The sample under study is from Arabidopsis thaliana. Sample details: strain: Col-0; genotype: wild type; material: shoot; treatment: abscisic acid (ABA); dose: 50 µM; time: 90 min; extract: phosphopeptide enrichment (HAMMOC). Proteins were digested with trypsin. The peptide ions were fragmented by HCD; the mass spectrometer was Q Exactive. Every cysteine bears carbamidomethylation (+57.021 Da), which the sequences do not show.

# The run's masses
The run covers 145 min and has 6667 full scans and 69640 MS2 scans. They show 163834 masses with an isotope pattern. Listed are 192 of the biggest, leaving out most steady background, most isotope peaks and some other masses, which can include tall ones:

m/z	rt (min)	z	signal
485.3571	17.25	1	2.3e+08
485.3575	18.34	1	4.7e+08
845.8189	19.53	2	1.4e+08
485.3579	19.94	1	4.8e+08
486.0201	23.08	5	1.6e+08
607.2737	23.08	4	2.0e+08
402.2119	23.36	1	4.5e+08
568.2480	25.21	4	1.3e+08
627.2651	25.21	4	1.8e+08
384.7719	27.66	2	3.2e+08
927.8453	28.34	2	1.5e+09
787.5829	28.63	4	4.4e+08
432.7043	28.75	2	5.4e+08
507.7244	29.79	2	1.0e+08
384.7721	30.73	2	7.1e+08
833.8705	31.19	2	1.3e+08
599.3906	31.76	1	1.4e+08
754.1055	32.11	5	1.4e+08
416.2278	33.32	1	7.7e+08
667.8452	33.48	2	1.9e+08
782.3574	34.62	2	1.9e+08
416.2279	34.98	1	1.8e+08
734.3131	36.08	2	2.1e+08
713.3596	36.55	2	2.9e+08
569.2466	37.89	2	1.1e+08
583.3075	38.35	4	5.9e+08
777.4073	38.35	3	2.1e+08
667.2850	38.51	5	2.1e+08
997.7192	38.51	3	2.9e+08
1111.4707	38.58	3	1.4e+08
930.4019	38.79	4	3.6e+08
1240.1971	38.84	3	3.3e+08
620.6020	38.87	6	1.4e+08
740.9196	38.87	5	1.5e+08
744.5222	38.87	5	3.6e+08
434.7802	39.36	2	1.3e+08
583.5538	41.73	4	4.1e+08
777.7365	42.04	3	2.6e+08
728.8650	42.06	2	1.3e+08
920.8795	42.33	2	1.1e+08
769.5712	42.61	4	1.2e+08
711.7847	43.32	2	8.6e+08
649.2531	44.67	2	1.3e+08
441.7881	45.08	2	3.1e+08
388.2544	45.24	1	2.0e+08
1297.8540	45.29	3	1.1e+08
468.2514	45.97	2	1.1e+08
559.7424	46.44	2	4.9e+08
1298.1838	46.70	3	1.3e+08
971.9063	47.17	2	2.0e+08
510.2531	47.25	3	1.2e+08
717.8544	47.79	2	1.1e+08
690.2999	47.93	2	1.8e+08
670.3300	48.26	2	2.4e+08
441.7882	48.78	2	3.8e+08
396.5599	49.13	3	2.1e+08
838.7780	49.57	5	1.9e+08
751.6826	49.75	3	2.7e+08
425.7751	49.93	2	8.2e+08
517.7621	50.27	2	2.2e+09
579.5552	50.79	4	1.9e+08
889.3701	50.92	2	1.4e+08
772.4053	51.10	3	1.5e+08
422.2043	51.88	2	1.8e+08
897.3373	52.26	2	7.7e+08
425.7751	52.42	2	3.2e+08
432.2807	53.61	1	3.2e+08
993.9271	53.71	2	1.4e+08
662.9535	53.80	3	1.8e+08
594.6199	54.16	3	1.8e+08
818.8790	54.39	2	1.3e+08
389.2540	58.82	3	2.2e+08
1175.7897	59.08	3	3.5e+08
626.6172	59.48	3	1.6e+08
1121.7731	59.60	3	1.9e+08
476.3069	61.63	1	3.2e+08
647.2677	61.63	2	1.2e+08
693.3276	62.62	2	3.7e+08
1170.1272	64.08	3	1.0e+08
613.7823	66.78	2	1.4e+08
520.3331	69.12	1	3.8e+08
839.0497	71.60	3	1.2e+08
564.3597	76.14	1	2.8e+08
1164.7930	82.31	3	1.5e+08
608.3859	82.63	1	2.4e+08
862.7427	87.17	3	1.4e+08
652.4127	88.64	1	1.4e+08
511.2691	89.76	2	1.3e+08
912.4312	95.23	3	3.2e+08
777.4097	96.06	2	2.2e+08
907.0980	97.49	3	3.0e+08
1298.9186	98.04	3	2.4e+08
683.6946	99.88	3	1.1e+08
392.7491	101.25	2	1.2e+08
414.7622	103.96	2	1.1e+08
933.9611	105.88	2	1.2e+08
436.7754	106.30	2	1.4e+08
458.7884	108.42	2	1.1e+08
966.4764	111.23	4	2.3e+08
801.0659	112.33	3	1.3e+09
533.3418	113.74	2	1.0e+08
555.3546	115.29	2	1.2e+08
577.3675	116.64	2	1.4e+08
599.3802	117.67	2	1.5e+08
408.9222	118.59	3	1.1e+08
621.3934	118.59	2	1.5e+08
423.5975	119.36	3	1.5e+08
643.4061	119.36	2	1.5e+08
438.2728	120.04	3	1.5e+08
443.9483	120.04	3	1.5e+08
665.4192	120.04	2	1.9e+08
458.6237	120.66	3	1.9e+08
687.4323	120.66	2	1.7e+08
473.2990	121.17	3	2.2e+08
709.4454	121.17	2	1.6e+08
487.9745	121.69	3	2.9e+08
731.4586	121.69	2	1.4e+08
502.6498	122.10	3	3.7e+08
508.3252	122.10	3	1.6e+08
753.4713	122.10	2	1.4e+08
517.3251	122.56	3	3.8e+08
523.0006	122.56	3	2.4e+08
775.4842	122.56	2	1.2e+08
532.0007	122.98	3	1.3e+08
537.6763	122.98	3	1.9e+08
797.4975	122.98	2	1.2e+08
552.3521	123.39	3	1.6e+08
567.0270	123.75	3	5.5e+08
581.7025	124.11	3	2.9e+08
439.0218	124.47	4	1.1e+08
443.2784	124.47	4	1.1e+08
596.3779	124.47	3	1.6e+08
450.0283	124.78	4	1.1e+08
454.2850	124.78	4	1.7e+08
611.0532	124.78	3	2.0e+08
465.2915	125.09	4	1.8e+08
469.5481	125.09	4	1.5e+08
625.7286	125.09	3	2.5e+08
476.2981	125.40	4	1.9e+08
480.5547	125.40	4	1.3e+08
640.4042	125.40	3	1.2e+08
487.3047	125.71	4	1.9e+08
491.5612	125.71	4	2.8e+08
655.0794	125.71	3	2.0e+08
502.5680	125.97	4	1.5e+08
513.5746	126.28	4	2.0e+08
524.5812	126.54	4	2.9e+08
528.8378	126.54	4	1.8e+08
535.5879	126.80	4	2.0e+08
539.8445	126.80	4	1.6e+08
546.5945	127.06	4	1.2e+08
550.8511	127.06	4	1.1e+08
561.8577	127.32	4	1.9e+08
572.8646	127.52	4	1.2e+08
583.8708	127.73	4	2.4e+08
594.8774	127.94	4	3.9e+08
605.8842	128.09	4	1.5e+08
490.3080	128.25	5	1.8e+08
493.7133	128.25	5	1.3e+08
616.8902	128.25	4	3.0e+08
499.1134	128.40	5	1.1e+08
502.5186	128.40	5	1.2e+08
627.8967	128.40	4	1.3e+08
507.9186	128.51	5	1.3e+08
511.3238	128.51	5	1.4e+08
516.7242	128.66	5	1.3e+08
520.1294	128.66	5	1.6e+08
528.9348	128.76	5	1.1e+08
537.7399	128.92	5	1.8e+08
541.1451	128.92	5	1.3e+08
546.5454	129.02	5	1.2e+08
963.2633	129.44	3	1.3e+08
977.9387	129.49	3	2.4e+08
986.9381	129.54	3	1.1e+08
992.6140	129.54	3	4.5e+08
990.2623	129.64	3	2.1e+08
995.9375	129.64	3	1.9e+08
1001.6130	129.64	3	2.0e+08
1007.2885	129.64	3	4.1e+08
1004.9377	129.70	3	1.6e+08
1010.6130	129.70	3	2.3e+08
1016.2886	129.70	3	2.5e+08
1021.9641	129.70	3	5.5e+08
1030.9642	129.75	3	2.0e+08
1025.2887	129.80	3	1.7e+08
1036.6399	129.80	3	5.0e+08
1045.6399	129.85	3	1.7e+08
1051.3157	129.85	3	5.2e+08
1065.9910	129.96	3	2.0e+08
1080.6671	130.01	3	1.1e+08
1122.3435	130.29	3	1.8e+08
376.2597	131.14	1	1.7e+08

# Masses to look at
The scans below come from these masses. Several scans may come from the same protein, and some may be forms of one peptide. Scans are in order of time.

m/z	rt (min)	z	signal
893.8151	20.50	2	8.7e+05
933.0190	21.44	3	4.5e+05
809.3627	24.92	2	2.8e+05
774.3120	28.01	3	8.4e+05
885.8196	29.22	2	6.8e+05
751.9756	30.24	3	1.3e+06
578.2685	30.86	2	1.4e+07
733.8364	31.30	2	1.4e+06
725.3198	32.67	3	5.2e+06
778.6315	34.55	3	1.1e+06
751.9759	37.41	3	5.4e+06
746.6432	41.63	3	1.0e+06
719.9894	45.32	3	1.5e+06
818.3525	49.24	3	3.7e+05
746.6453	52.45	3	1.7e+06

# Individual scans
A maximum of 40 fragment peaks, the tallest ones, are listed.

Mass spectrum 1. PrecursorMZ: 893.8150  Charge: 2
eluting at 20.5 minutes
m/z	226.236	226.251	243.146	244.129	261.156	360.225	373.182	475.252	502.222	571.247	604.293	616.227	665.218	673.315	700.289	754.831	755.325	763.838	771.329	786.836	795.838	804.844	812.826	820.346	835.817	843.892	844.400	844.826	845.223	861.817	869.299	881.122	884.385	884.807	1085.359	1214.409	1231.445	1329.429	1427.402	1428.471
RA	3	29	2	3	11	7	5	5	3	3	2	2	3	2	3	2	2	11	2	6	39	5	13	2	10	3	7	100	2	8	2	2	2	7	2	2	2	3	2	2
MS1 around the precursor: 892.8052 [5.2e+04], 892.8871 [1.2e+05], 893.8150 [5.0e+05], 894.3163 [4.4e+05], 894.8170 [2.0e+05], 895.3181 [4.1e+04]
Peak labels: 261.156 y2+ | 360.225 y3+ | 475.252 y4+ | 604.293 y5+ | 373.182 b3+ | 502.222 b4+ | 869.299 b7+ | 1427.402 b11+ | 243.146 y2-H2O+ | 244.129 y2-NH3+ | 673.315 y6-H3PO4+ | 820.346 y7-H3PO4+ | 571.247 b5-H3PO4+ | 700.289 b6-H3PO4+ | 771.329 b7-H3PO4+ | 1085.359 b9-H3PO4+ | 1214.409 b10-H3PO4+ | 1329.429 b11-H3PO4+ | 665.218 b11-H3PO4++ | 844.826 precursor-H3PO4++ | 861.817 precursor-CH4SO++ | 884.807 precursor-H2O++
Best match: RTDES(ph)EAM(ox)S(ph)EDVNK - 0.99
From: Protein CROWDED NUCLEI 1 (CRWN1, F4HRT5)

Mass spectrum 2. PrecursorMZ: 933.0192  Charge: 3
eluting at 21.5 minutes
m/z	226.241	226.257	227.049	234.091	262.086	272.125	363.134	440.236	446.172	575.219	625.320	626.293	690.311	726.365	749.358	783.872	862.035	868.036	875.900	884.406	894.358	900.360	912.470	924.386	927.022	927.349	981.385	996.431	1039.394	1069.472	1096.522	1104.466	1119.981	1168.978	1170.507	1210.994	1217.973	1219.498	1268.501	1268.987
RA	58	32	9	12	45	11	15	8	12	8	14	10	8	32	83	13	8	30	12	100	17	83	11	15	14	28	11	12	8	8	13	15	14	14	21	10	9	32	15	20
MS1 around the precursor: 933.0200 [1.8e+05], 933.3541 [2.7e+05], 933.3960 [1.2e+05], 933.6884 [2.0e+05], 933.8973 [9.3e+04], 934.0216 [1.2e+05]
Peak labels: 440.236 y3+ | 625.320 y6+ | 726.365 y7+ | 912.470 y9+ | 690.311 y13++ | 981.385 y18++ | 1217.973 y22++ | 1268.501 y23++ | 262.086 b2+ | 363.134 b3+ | 1096.522 y11-H3PO4+ | 1168.978 y22-H3PO4++ | 1219.498 y23-H3PO4++ | 446.172 b4-H2O+ | 575.219 b5-H2O+ | 234.091 a2+ | 900.360 precursor-H3PO4+++ | 927.022 precursor-H2O+++ | 927.349 precursor-NH3+++
Best match: TCTTEQDGNES(ph)DGKS(ph)DSVTGGAHQR - 0.85; or other - 0.15
From: Protein CROWDED NUCLEI 1 (CRWN1, F4HRT5)

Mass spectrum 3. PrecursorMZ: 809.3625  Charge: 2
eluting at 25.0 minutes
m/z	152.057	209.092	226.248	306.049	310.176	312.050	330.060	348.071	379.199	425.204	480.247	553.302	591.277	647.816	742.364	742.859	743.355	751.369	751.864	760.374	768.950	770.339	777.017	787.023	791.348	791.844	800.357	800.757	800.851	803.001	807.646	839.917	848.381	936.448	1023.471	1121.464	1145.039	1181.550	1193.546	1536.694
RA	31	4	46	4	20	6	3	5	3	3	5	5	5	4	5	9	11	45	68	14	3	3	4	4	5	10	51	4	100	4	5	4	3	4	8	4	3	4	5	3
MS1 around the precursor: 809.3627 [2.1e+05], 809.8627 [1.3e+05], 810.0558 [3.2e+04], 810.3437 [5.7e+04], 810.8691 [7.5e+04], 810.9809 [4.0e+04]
Peak labels: 310.176 y2+ | 425.204 y3+ | 553.302 y4+ | 1121.464 y9+ | 936.448 y8-H3PO4+ | 1023.471 y9-H3PO4+ | 1181.550 y11-H3PO4+ | 591.277 y11-H3PO4++ | 647.816 y12-H3PO4++ | 209.092 b2-NH3+ | 379.199 b4-NH3+ | 480.247 b5-NH3+ | 760.374 precursor-H3PO4++ | 800.357 precursor-H2O++ | 800.851 precursor-NH3++
Best match: QPIGTSAQS(ph)DKDYK - 0.90; or QPIGTS(ph)AQSDKDYK - 0.10
From: Aquaporin PIP1-2 (PIP1-2, Q06611) (or a close relative)

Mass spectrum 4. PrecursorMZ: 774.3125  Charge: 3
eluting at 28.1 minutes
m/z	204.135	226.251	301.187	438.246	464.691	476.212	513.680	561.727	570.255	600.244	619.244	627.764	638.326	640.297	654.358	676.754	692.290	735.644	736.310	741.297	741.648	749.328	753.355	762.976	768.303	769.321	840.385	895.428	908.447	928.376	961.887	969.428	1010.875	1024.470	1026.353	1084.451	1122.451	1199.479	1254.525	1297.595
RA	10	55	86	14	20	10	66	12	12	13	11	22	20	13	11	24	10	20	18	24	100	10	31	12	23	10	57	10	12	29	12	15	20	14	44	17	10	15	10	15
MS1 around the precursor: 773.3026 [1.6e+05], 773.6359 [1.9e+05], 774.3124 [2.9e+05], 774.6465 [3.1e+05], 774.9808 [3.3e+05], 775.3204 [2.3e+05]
Peak labels: 204.135 y2+ | 301.187 y3+ | 438.246 y4+ | 638.326 y6+ | 753.355 y7+ | 840.385 y8+ | 969.428 y9+ | 1084.451 y10+ | 1199.479 y11+ | 600.244 y11++ | 654.358 b6+ | 1122.451 b10+ | 561.727 b10++ | 619.244 b11++ | 676.754 b12++ | 1010.875 b18++ | 476.212 y9-H2O++ | 895.428 b9-H3PO4+ | 1024.470 b10-H3PO4+ | 570.255 b11-H3PO4++ | 1254.525 b12-H3PO4+ | 627.764 b12-H3PO4++ | 692.290 b13-H3PO4++ | 961.887 b18-H3PO4++ | 741.648 precursor-H3PO4+++ | 768.303 precursor-H2O+++
Best match: TPLRADS(ph)DGEDDESDAEHPGK - 0.80; or T(ph)PLRADSDGEDDESDAEHPGK - 0.15
From: Protein CROWDED NUCLEI 1 (CRWN1, F4HRT5)

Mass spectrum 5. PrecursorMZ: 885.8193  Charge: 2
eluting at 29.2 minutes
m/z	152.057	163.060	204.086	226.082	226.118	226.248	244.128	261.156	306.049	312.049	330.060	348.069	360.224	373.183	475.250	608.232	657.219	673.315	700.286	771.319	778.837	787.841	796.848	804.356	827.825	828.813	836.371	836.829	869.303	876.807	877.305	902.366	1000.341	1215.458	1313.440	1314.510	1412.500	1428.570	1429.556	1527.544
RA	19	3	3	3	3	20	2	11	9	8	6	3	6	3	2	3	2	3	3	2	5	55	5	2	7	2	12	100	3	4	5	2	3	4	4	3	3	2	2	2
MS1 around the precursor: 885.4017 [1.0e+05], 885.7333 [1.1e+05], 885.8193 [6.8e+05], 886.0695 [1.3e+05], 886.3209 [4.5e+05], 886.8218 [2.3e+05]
Relative to scan 1, the neutral mass is about 15.99 Da lighter. The peaks in common include that scan's b3+, b7+, y2+, y3+ and y4+.
Peak labels: 261.156 y2+ | 360.224 y3+ | 475.250 y4+ | 373.183 b3+ | 869.303 b7+ | 1000.341 b8+ | 244.128 y2-NH3+ | 673.315 y6-H3PO4+ | 804.356 y7-H3PO4+ | 700.286 b6-H3PO4+ | 771.319 b7-H3PO4+ | 902.366 b8-H3PO4+ | 1313.440 b11-H3PO4+ | 657.219 b11-H3PO4++ | 1412.500 b12-H3PO4+ | 836.829 precursor-H3PO4++ | 876.807 precursor-H2O++ | 877.305 precursor-NH3++
Best match: RTDES(ph)EAMS(ph)EDVNK - 0.98
From: Protein CROWDED NUCLEI 1 (CRWN1, F4HRT5)

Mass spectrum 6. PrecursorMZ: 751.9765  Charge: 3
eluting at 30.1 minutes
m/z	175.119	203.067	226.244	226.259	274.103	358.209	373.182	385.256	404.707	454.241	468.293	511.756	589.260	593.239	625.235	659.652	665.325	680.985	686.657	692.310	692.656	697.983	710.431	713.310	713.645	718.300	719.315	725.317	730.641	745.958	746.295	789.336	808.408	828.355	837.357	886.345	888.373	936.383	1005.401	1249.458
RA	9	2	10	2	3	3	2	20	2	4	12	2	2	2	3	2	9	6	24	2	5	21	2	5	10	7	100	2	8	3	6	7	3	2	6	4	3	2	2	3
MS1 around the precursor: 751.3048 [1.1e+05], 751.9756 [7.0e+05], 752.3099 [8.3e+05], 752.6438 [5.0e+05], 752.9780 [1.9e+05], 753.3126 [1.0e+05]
Peak labels: 175.119 y1+ | 385.256 y3+ | 808.408 y6+ | 404.707 y6++ | 454.241 y7++ | 511.756 y8++ | 373.182 b3+ | 589.260 b5+ | 718.300 b6+ | 789.336 b7+ | 468.293 y4-H3PO4+ | 710.431 y6-H3PO4+ | 1005.401 b9-H3PO4+ | 1249.458 b11-H3PO4+ | 625.235 b11-H3PO4++ | 886.345 b15-H3PO4++ | 719.315 precursor-H3PO4+++ | 730.641 precursor-CH4SO+++ | 746.295 precursor-NH3+++
Best match: RTDESEAM(ox)S(ph)EDVNKT(ph)PLR - 0.99
From: Protein CROWDED NUCLEI 1 (CRWN1, F4HRT5)

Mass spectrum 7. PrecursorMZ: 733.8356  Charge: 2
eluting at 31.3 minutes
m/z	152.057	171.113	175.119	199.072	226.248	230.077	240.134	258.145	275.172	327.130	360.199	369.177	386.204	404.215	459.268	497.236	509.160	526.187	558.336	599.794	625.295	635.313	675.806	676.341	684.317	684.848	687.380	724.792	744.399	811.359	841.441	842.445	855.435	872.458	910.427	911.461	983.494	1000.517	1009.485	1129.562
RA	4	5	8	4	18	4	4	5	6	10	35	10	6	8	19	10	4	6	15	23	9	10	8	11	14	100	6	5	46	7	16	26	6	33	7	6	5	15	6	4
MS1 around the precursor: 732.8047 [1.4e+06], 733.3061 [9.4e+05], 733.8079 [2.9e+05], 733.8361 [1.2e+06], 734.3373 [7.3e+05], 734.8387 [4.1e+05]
Peak labels: 175.119 y1+ | 360.199 y3+ | 459.268 y4+ | 558.336 y5+ | 687.380 y6+ | 744.399 y7+ | 872.458 y8+ | 1000.517 y9+ | 1129.562 y10+ | 171.113 b2+ | 855.435 y8-NH3+ | 983.494 y9-NH3+ | 599.794 y11-H3PO4++ | 635.313 y12-H3PO4++ | 240.134 b3-H3PO4+ | 369.177 b4-H3PO4+ | 497.236 b5-H3PO4+ | 625.295 b6-H3PO4+ | 811.359 b8-H3PO4+ | 910.427 b9-H3PO4+ | 684.848 precursor-H3PO4++
Best match: VAS(ph)EQQGEVVGQR - 0.99
From: Protein CROWDED NUCLEI 1 (CRWN1, F4HRT5)

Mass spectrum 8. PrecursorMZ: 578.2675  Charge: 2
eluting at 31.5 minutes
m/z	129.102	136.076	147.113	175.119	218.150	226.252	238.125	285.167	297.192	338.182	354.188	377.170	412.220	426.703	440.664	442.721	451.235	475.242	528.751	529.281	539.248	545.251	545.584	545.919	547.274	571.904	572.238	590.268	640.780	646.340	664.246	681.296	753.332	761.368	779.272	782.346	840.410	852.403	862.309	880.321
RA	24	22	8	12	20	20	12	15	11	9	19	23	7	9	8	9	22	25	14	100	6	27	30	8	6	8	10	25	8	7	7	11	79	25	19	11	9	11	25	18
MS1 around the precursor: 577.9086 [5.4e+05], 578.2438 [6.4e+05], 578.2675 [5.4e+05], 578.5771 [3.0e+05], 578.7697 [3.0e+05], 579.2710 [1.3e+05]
Peak labels: 147.113 y1+ | 218.150 y2+ | 547.274 y5+ | 646.340 y6+ | 761.368 y7+ | 129.102 y1-H2O+ | 297.192 b3-H3PO4+ | 412.220 b4-H3PO4+ | 840.410 b8-H3PO4+ | 529.281 precursor-H3PO4++
Best match: S(ph)VKDVVDDAK - 0.99
From: Protein CROWDED NUCLEI 1 (CRWN1, F4HRT5)

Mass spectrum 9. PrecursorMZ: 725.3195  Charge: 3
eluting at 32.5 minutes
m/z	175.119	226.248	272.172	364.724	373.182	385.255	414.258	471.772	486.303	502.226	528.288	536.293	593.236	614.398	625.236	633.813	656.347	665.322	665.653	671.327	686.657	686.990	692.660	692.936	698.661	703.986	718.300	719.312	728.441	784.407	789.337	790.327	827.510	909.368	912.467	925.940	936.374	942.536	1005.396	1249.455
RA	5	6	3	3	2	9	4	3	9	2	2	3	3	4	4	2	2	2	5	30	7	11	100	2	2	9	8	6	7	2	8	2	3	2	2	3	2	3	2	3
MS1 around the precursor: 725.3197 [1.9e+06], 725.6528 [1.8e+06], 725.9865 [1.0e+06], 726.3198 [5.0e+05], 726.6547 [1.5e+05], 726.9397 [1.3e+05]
Compared with scan 6, the neutral mass is about 79.97 Da lighter. Recurring here: scan 6's b3+, b6+, b7+, y1+ and y3+. Shifted by that mass, divided by the ion's charge: that scan's y6+ to 728.441, y6++ to 364.724, y7++ to 414.258, y8++ to 471.772.
Peak labels: 175.119 y1+ | 385.255 y3+ | 486.303 y4+ | 614.398 y5+ | 728.441 y6+ | 364.724 y6++ | 827.510 y7+ | 414.258 y7++ | 942.536 y8+ | 471.772 y8++ | 536.293 y9++ | 373.182 b3+ | 502.226 b4+ | 718.300 b6+ | 789.337 b7+ | 936.374 b8+ | 1005.396 b9-H3PO4+ | 1249.455 b11-H3PO4+ | 625.236 b11-H3PO4++ | 692.660 precursor-H3PO4+++ | 703.986 precursor-CH4SO+++ | 719.312 precursor-H2O+++
Best match: RTDESEAM(ox)S(ph)EDVNKTPLR - 0.99
From: Protein CROWDED NUCLEI 1 (CRWN1, F4HRT5)

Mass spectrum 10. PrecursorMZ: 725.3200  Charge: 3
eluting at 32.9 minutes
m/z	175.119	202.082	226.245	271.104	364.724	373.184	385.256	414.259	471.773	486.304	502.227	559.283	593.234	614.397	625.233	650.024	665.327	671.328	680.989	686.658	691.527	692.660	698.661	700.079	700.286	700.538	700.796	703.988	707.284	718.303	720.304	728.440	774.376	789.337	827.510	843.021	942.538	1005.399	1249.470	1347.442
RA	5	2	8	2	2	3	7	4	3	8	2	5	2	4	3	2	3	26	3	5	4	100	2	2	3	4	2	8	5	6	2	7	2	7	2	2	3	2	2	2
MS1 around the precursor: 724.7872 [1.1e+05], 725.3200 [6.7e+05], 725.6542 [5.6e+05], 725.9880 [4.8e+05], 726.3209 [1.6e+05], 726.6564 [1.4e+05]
The same precursor as scan 9 and at about the same time. The peaks in common include scan 9's y4+, y5+, y6+, y6++, y7+, y7++, y8+ and y8++.
Peak labels: 175.119 y1+ | 385.256 y3+ | 486.304 y4+ | 614.397 y5+ | 728.440 y6+ | 364.724 y6++ | 827.510 y7+ | 414.259 y7++ | 942.538 y8+ | 471.773 y8++ | 373.184 b3+ | 502.227 b4+ | 718.303 b6+ | 789.337 b7+ | 1347.442 b11+ | 700.286 b6-H2O+ | 1005.399 b9-H3PO4+ | 1249.470 b11-H3PO4+ | 625.233 b11-H3PO4++ | 692.660 precursor-H3PO4+++ | 703.988 precursor-CH4SO+++
Best match: RTDESEAM(ox)S(ph)EDVNKTPLR - 0.98
From: Protein CROWDED NUCLEI 1 (CRWN1, F4HRT5)

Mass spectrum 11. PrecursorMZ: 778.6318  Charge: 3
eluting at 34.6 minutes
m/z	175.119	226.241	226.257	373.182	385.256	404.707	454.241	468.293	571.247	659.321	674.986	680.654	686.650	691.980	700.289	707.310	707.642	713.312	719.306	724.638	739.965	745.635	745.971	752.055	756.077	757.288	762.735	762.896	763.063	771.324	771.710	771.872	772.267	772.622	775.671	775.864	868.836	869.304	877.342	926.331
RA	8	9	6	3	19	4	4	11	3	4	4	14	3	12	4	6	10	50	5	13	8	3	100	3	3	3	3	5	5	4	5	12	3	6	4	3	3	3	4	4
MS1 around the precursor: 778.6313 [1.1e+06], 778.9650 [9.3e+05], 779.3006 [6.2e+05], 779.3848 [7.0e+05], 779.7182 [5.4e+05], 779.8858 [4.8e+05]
Compared with scan 6, this peptide measures about 79.97 Da heavier. Shared peaks include that scan's b3+, y1+, y3+, y6++ and y7++. Shifted by that mass: that scan's b7+ to 869.304.
Peak labels: 175.119 y1+ | 385.256 y3+ | 404.707 y6++ | 454.241 y7++ | 373.182 b3+ | 869.304 b7+ | 468.293 y4-H3PO4+ | 571.247 b5-H3PO4+ | 700.289 b6-H3PO4+ | 771.324 b7-H3PO4+ | 926.331 b15-H3PO4++ | 745.971 precursor-H3PO4+++ | 772.622 precursor-H2O+++
Best match: RTDES(ph)EAM(ox)S(ph)EDVNKT(ph)PLR - 0.95
From: Protein CROWDED NUCLEI 1 (CRWN1, F4HRT5)

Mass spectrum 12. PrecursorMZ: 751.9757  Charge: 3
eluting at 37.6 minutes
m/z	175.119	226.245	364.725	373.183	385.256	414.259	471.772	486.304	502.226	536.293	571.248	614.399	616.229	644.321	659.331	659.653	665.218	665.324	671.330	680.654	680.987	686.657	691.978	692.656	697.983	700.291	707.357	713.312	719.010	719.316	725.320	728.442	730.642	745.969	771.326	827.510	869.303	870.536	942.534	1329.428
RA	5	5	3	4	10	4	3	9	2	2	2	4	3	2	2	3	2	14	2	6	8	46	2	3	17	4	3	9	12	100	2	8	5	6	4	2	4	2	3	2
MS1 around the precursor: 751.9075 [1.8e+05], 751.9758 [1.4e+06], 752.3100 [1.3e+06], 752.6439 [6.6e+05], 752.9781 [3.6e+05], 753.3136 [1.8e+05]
Same precursor as scan 6, but 7 min later. A modification may sit on another residue here, which would move the fragments between the two sites. Shared peaks include that scan's b3+, y1+ and y3+.
Peak labels: 175.119 y1+ | 385.256 y3+ | 486.304 y4+ | 614.399 y5+ | 728.442 y6+ | 364.725 y6++ | 827.510 y7+ | 414.259 y7++ | 942.534 y8+ | 471.772 y8++ | 536.293 y9++ | 373.183 b3+ | 502.226 b4+ | 869.303 b7+ | 644.321 y11-H3PO4++ | 571.248 b5-H3PO4+ | 700.291 b6-H3PO4+ | 771.326 b7-H3PO4+ | 1329.428 b11-H3PO4+ | 665.218 b11-H3PO4++ | 719.316 precursor-H3PO4+++ | 730.642 precursor-CH4SO+++ | 745.969 precursor-H2O+++
Best match: RTDES(ph)EAM(ox)S(ph)EDVNKTPLR - 0.99
From: Protein CROWDED NUCLEI 1 (CRWN1, F4HRT5)

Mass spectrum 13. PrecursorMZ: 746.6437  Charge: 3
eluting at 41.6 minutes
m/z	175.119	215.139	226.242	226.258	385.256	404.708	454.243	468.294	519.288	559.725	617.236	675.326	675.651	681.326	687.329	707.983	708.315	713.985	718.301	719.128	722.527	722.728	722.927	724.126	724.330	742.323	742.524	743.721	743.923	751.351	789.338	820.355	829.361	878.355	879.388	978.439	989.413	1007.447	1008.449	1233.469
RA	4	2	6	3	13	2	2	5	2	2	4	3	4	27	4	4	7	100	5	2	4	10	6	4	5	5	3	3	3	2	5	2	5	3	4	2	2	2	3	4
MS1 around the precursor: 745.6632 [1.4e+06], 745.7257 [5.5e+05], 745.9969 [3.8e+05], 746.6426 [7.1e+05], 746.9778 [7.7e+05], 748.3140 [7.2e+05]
Relative to scan 6, this peptide measures about 16.00 Da lighter. Recurring here: scan 6's b6+, b7+, y1+, y3+, y6++ and y7++.
Peak labels: 175.119 y1+ | 385.256 y3+ | 404.708 y6++ | 454.243 y7++ | 718.301 b6+ | 789.338 b7+ | 468.294 y4-H3PO4+ | 559.725 b10-H3PO4++ | 1233.469 b11-H3PO4+ | 617.236 b11-H3PO4++ | 878.355 b15-H3PO4++ | 713.985 precursor-H3PO4+++
Best match: RTDESEAMS(ph)EDVNKT(ph)PLR - 0.99
From: Protein CROWDED NUCLEI 1 (CRWN1, F4HRT5)

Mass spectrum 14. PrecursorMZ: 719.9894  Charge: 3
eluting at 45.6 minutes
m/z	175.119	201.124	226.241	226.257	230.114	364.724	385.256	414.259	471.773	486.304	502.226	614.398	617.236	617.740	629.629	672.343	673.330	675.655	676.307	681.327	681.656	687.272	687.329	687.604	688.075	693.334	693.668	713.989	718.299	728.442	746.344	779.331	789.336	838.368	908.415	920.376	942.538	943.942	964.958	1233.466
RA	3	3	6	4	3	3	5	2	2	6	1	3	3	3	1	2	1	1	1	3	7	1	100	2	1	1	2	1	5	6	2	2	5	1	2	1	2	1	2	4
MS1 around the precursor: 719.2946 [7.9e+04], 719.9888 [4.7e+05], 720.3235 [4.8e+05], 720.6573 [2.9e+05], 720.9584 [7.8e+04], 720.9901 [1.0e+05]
Relative to scan 13, the neutral mass is about 79.96 Da lighter. Shared peaks include scan 13's b6+, b7+, y1+ and y3+. Shifted by that mass, divided by the ion's charge: that scan's y6++ to 364.724, y7++ to 414.259.
Peak labels: 175.119 y1+ | 385.256 y3+ | 486.304 y4+ | 614.398 y5+ | 728.442 y6+ | 364.724 y6++ | 414.259 y7++ | 942.538 y8+ | 471.773 y8++ | 502.226 b4+ | 718.299 b6+ | 789.336 b7+ | 920.376 b8+ | 676.307 y11-H2O++ | 1233.466 b11-H3PO4+ | 617.236 b11-H3PO4++ | 838.368 b15-H3PO4++ | 687.329 precursor-H3PO4+++ | 713.989 precursor-H2O+++ | 617.740 b11-H3PO4++ isotope
Best match: RTDESEAMS(ph)EDVNKTPLR - 0.99
From: Protein CROWDED NUCLEI 1 (CRWN1, F4HRT5)

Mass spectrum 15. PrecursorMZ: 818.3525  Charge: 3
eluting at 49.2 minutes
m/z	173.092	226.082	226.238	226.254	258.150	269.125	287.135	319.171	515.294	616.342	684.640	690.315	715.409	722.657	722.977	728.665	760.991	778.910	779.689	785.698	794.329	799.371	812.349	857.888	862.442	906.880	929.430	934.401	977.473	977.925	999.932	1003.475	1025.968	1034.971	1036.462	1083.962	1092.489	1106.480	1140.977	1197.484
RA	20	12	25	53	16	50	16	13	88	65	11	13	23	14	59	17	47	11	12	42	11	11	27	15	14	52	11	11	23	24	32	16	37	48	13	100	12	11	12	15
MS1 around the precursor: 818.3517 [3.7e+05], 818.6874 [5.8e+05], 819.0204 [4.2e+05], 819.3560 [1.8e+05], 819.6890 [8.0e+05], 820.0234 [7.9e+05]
Peak labels: 319.171 y3+ | 515.294 y5+ | 258.150 y5++ | 616.342 y6+ | 715.409 y7+ | 862.442 y8+ | 977.473 y9+ | 934.401 y18++ | 977.925 y19++ | 1083.962 y21++ | 722.977 y21+++ | 1140.977 y22++ | 760.991 y22+++ | 173.092 b2+ | 287.135 b3+ | 1034.971 y21-H3PO4++ | 269.125 b3-H2O+ | 785.698 precursor-H3PO4+++ | 812.349 precursor-H2O+++
Best match: ATNPDSNGSS(ph)HGTGLDM(ox)VTPVSGR - 0.35; or ATNPDSNGSSHGT(ph)GLDM(ox)VTPVSGR - 0.25; or ATNPDSNGS(ph)SHGTGLDM(ox)VTPVSGR - 0.25; or ATNPDS(ph)NGSSHGTGLDM(ox)VTPVSGR - 0.05
From: Protein CROWDED NUCLEI 1 (CRWN1, F4HRT5)

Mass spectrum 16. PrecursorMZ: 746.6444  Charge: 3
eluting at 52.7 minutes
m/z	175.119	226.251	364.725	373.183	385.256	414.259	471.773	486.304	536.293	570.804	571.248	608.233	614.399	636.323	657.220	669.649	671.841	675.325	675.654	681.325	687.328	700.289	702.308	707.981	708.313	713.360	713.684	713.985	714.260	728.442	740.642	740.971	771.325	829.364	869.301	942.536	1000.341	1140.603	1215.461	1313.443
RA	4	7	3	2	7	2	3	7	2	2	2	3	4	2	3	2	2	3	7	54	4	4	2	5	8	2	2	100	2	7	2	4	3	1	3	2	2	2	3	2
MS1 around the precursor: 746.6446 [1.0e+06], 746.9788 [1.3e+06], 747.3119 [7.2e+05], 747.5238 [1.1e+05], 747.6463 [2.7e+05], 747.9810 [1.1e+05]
Against scan 14, the neutral mass is about 79.97 Da heavier. Shared peaks include that scan's y3+, y4+, y5+, y6+, y6++, y7++, y8+ and y8++. Shifted by that mass: that scan's b7+ to 869.301, b8+ to 1000.341.
Peak labels: 175.119 y1+ | 385.256 y3+ | 486.304 y4+ | 614.399 y5+ | 728.442 y6+ | 364.725 y6++ | 414.259 y7++ | 942.536 y8+ | 471.773 y8++ | 536.293 y9++ | 373.183 b3+ | 869.301 b7+ | 1000.341 b8+ | 1140.603 y10-H3PO4+ | 570.804 y10-H3PO4++ | 636.323 y11-H3PO4++ | 671.841 y12-H3PO4++ | 571.248 b5-H3PO4+ | 700.289 b6-H3PO4+ | 771.325 b7-H3PO4+ | 1313.443 b11-H3PO4+ | 657.220 b11-H3PO4++ | 713.985 precursor-H3PO4+++ | 740.642 precursor-H2O+++ | 740.971 precursor-NH3+++
Best match: RTDES(ph)EAMS(ph)EDVNKTPLR - 0.95
From: Protein CROWDED NUCLEI 1 (CRWN1, F4HRT5)

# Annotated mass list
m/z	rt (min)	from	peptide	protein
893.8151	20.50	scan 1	RTDES(ph)EAM(ox)S(ph)EDVNK	CRWN1
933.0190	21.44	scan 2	TCTTEQDGNES(ph)DGKS(ph)DSVTGGAHQR	CRWN1
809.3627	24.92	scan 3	QPIGTSAQS(ph)DKDYK (site uncertain)	PIP1-2 (or a close relative)
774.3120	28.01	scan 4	TPLRADS(ph)DGEDDESDAEHPGK (site uncertain)	CRWN1
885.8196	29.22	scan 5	RTDES(ph)EAMS(ph)EDVNK	CRWN1
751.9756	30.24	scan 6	RTDESEAM(ox)S(ph)EDVNKT(ph)PLR	CRWN1
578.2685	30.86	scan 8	S(ph)VKDVVDDAK	CRWN1
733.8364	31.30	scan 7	VAS(ph)EQQGEVVGQR	CRWN1
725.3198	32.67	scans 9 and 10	RTDESEAM(ox)S(ph)EDVNKTPLR	CRWN1
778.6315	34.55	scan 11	RTDES(ph)EAM(ox)S(ph)EDVNKT(ph)PLR	CRWN1
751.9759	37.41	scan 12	RTDES(ph)EAM(ox)S(ph)EDVNKTPLR	CRWN1
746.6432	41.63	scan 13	RTDESEAMS(ph)EDVNKT(ph)PLR	CRWN1
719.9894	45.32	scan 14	RTDESEAMS(ph)EDVNKTPLR	CRWN1
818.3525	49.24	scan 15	ATNPDSNGSS(ph)HGTGLDM(ox)VTPVSGR (site uncertain)	CRWN1
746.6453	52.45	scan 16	RTDES(ph)EAMS(ph)EDVNKTPLR	CRWN1

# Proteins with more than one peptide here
- Scans 1, 2, 4, 5, 6, 7, 8, 9, 10, 11, 12, 13, 14, 15 and 16: 7 peptides of Protein CROWDED NUCLEI 1 (CRWN1, F4HRT5). These scans cover residues 17-40, 908-917, 969-993, 999-1011 and 1085-1119 of its 1132 residues.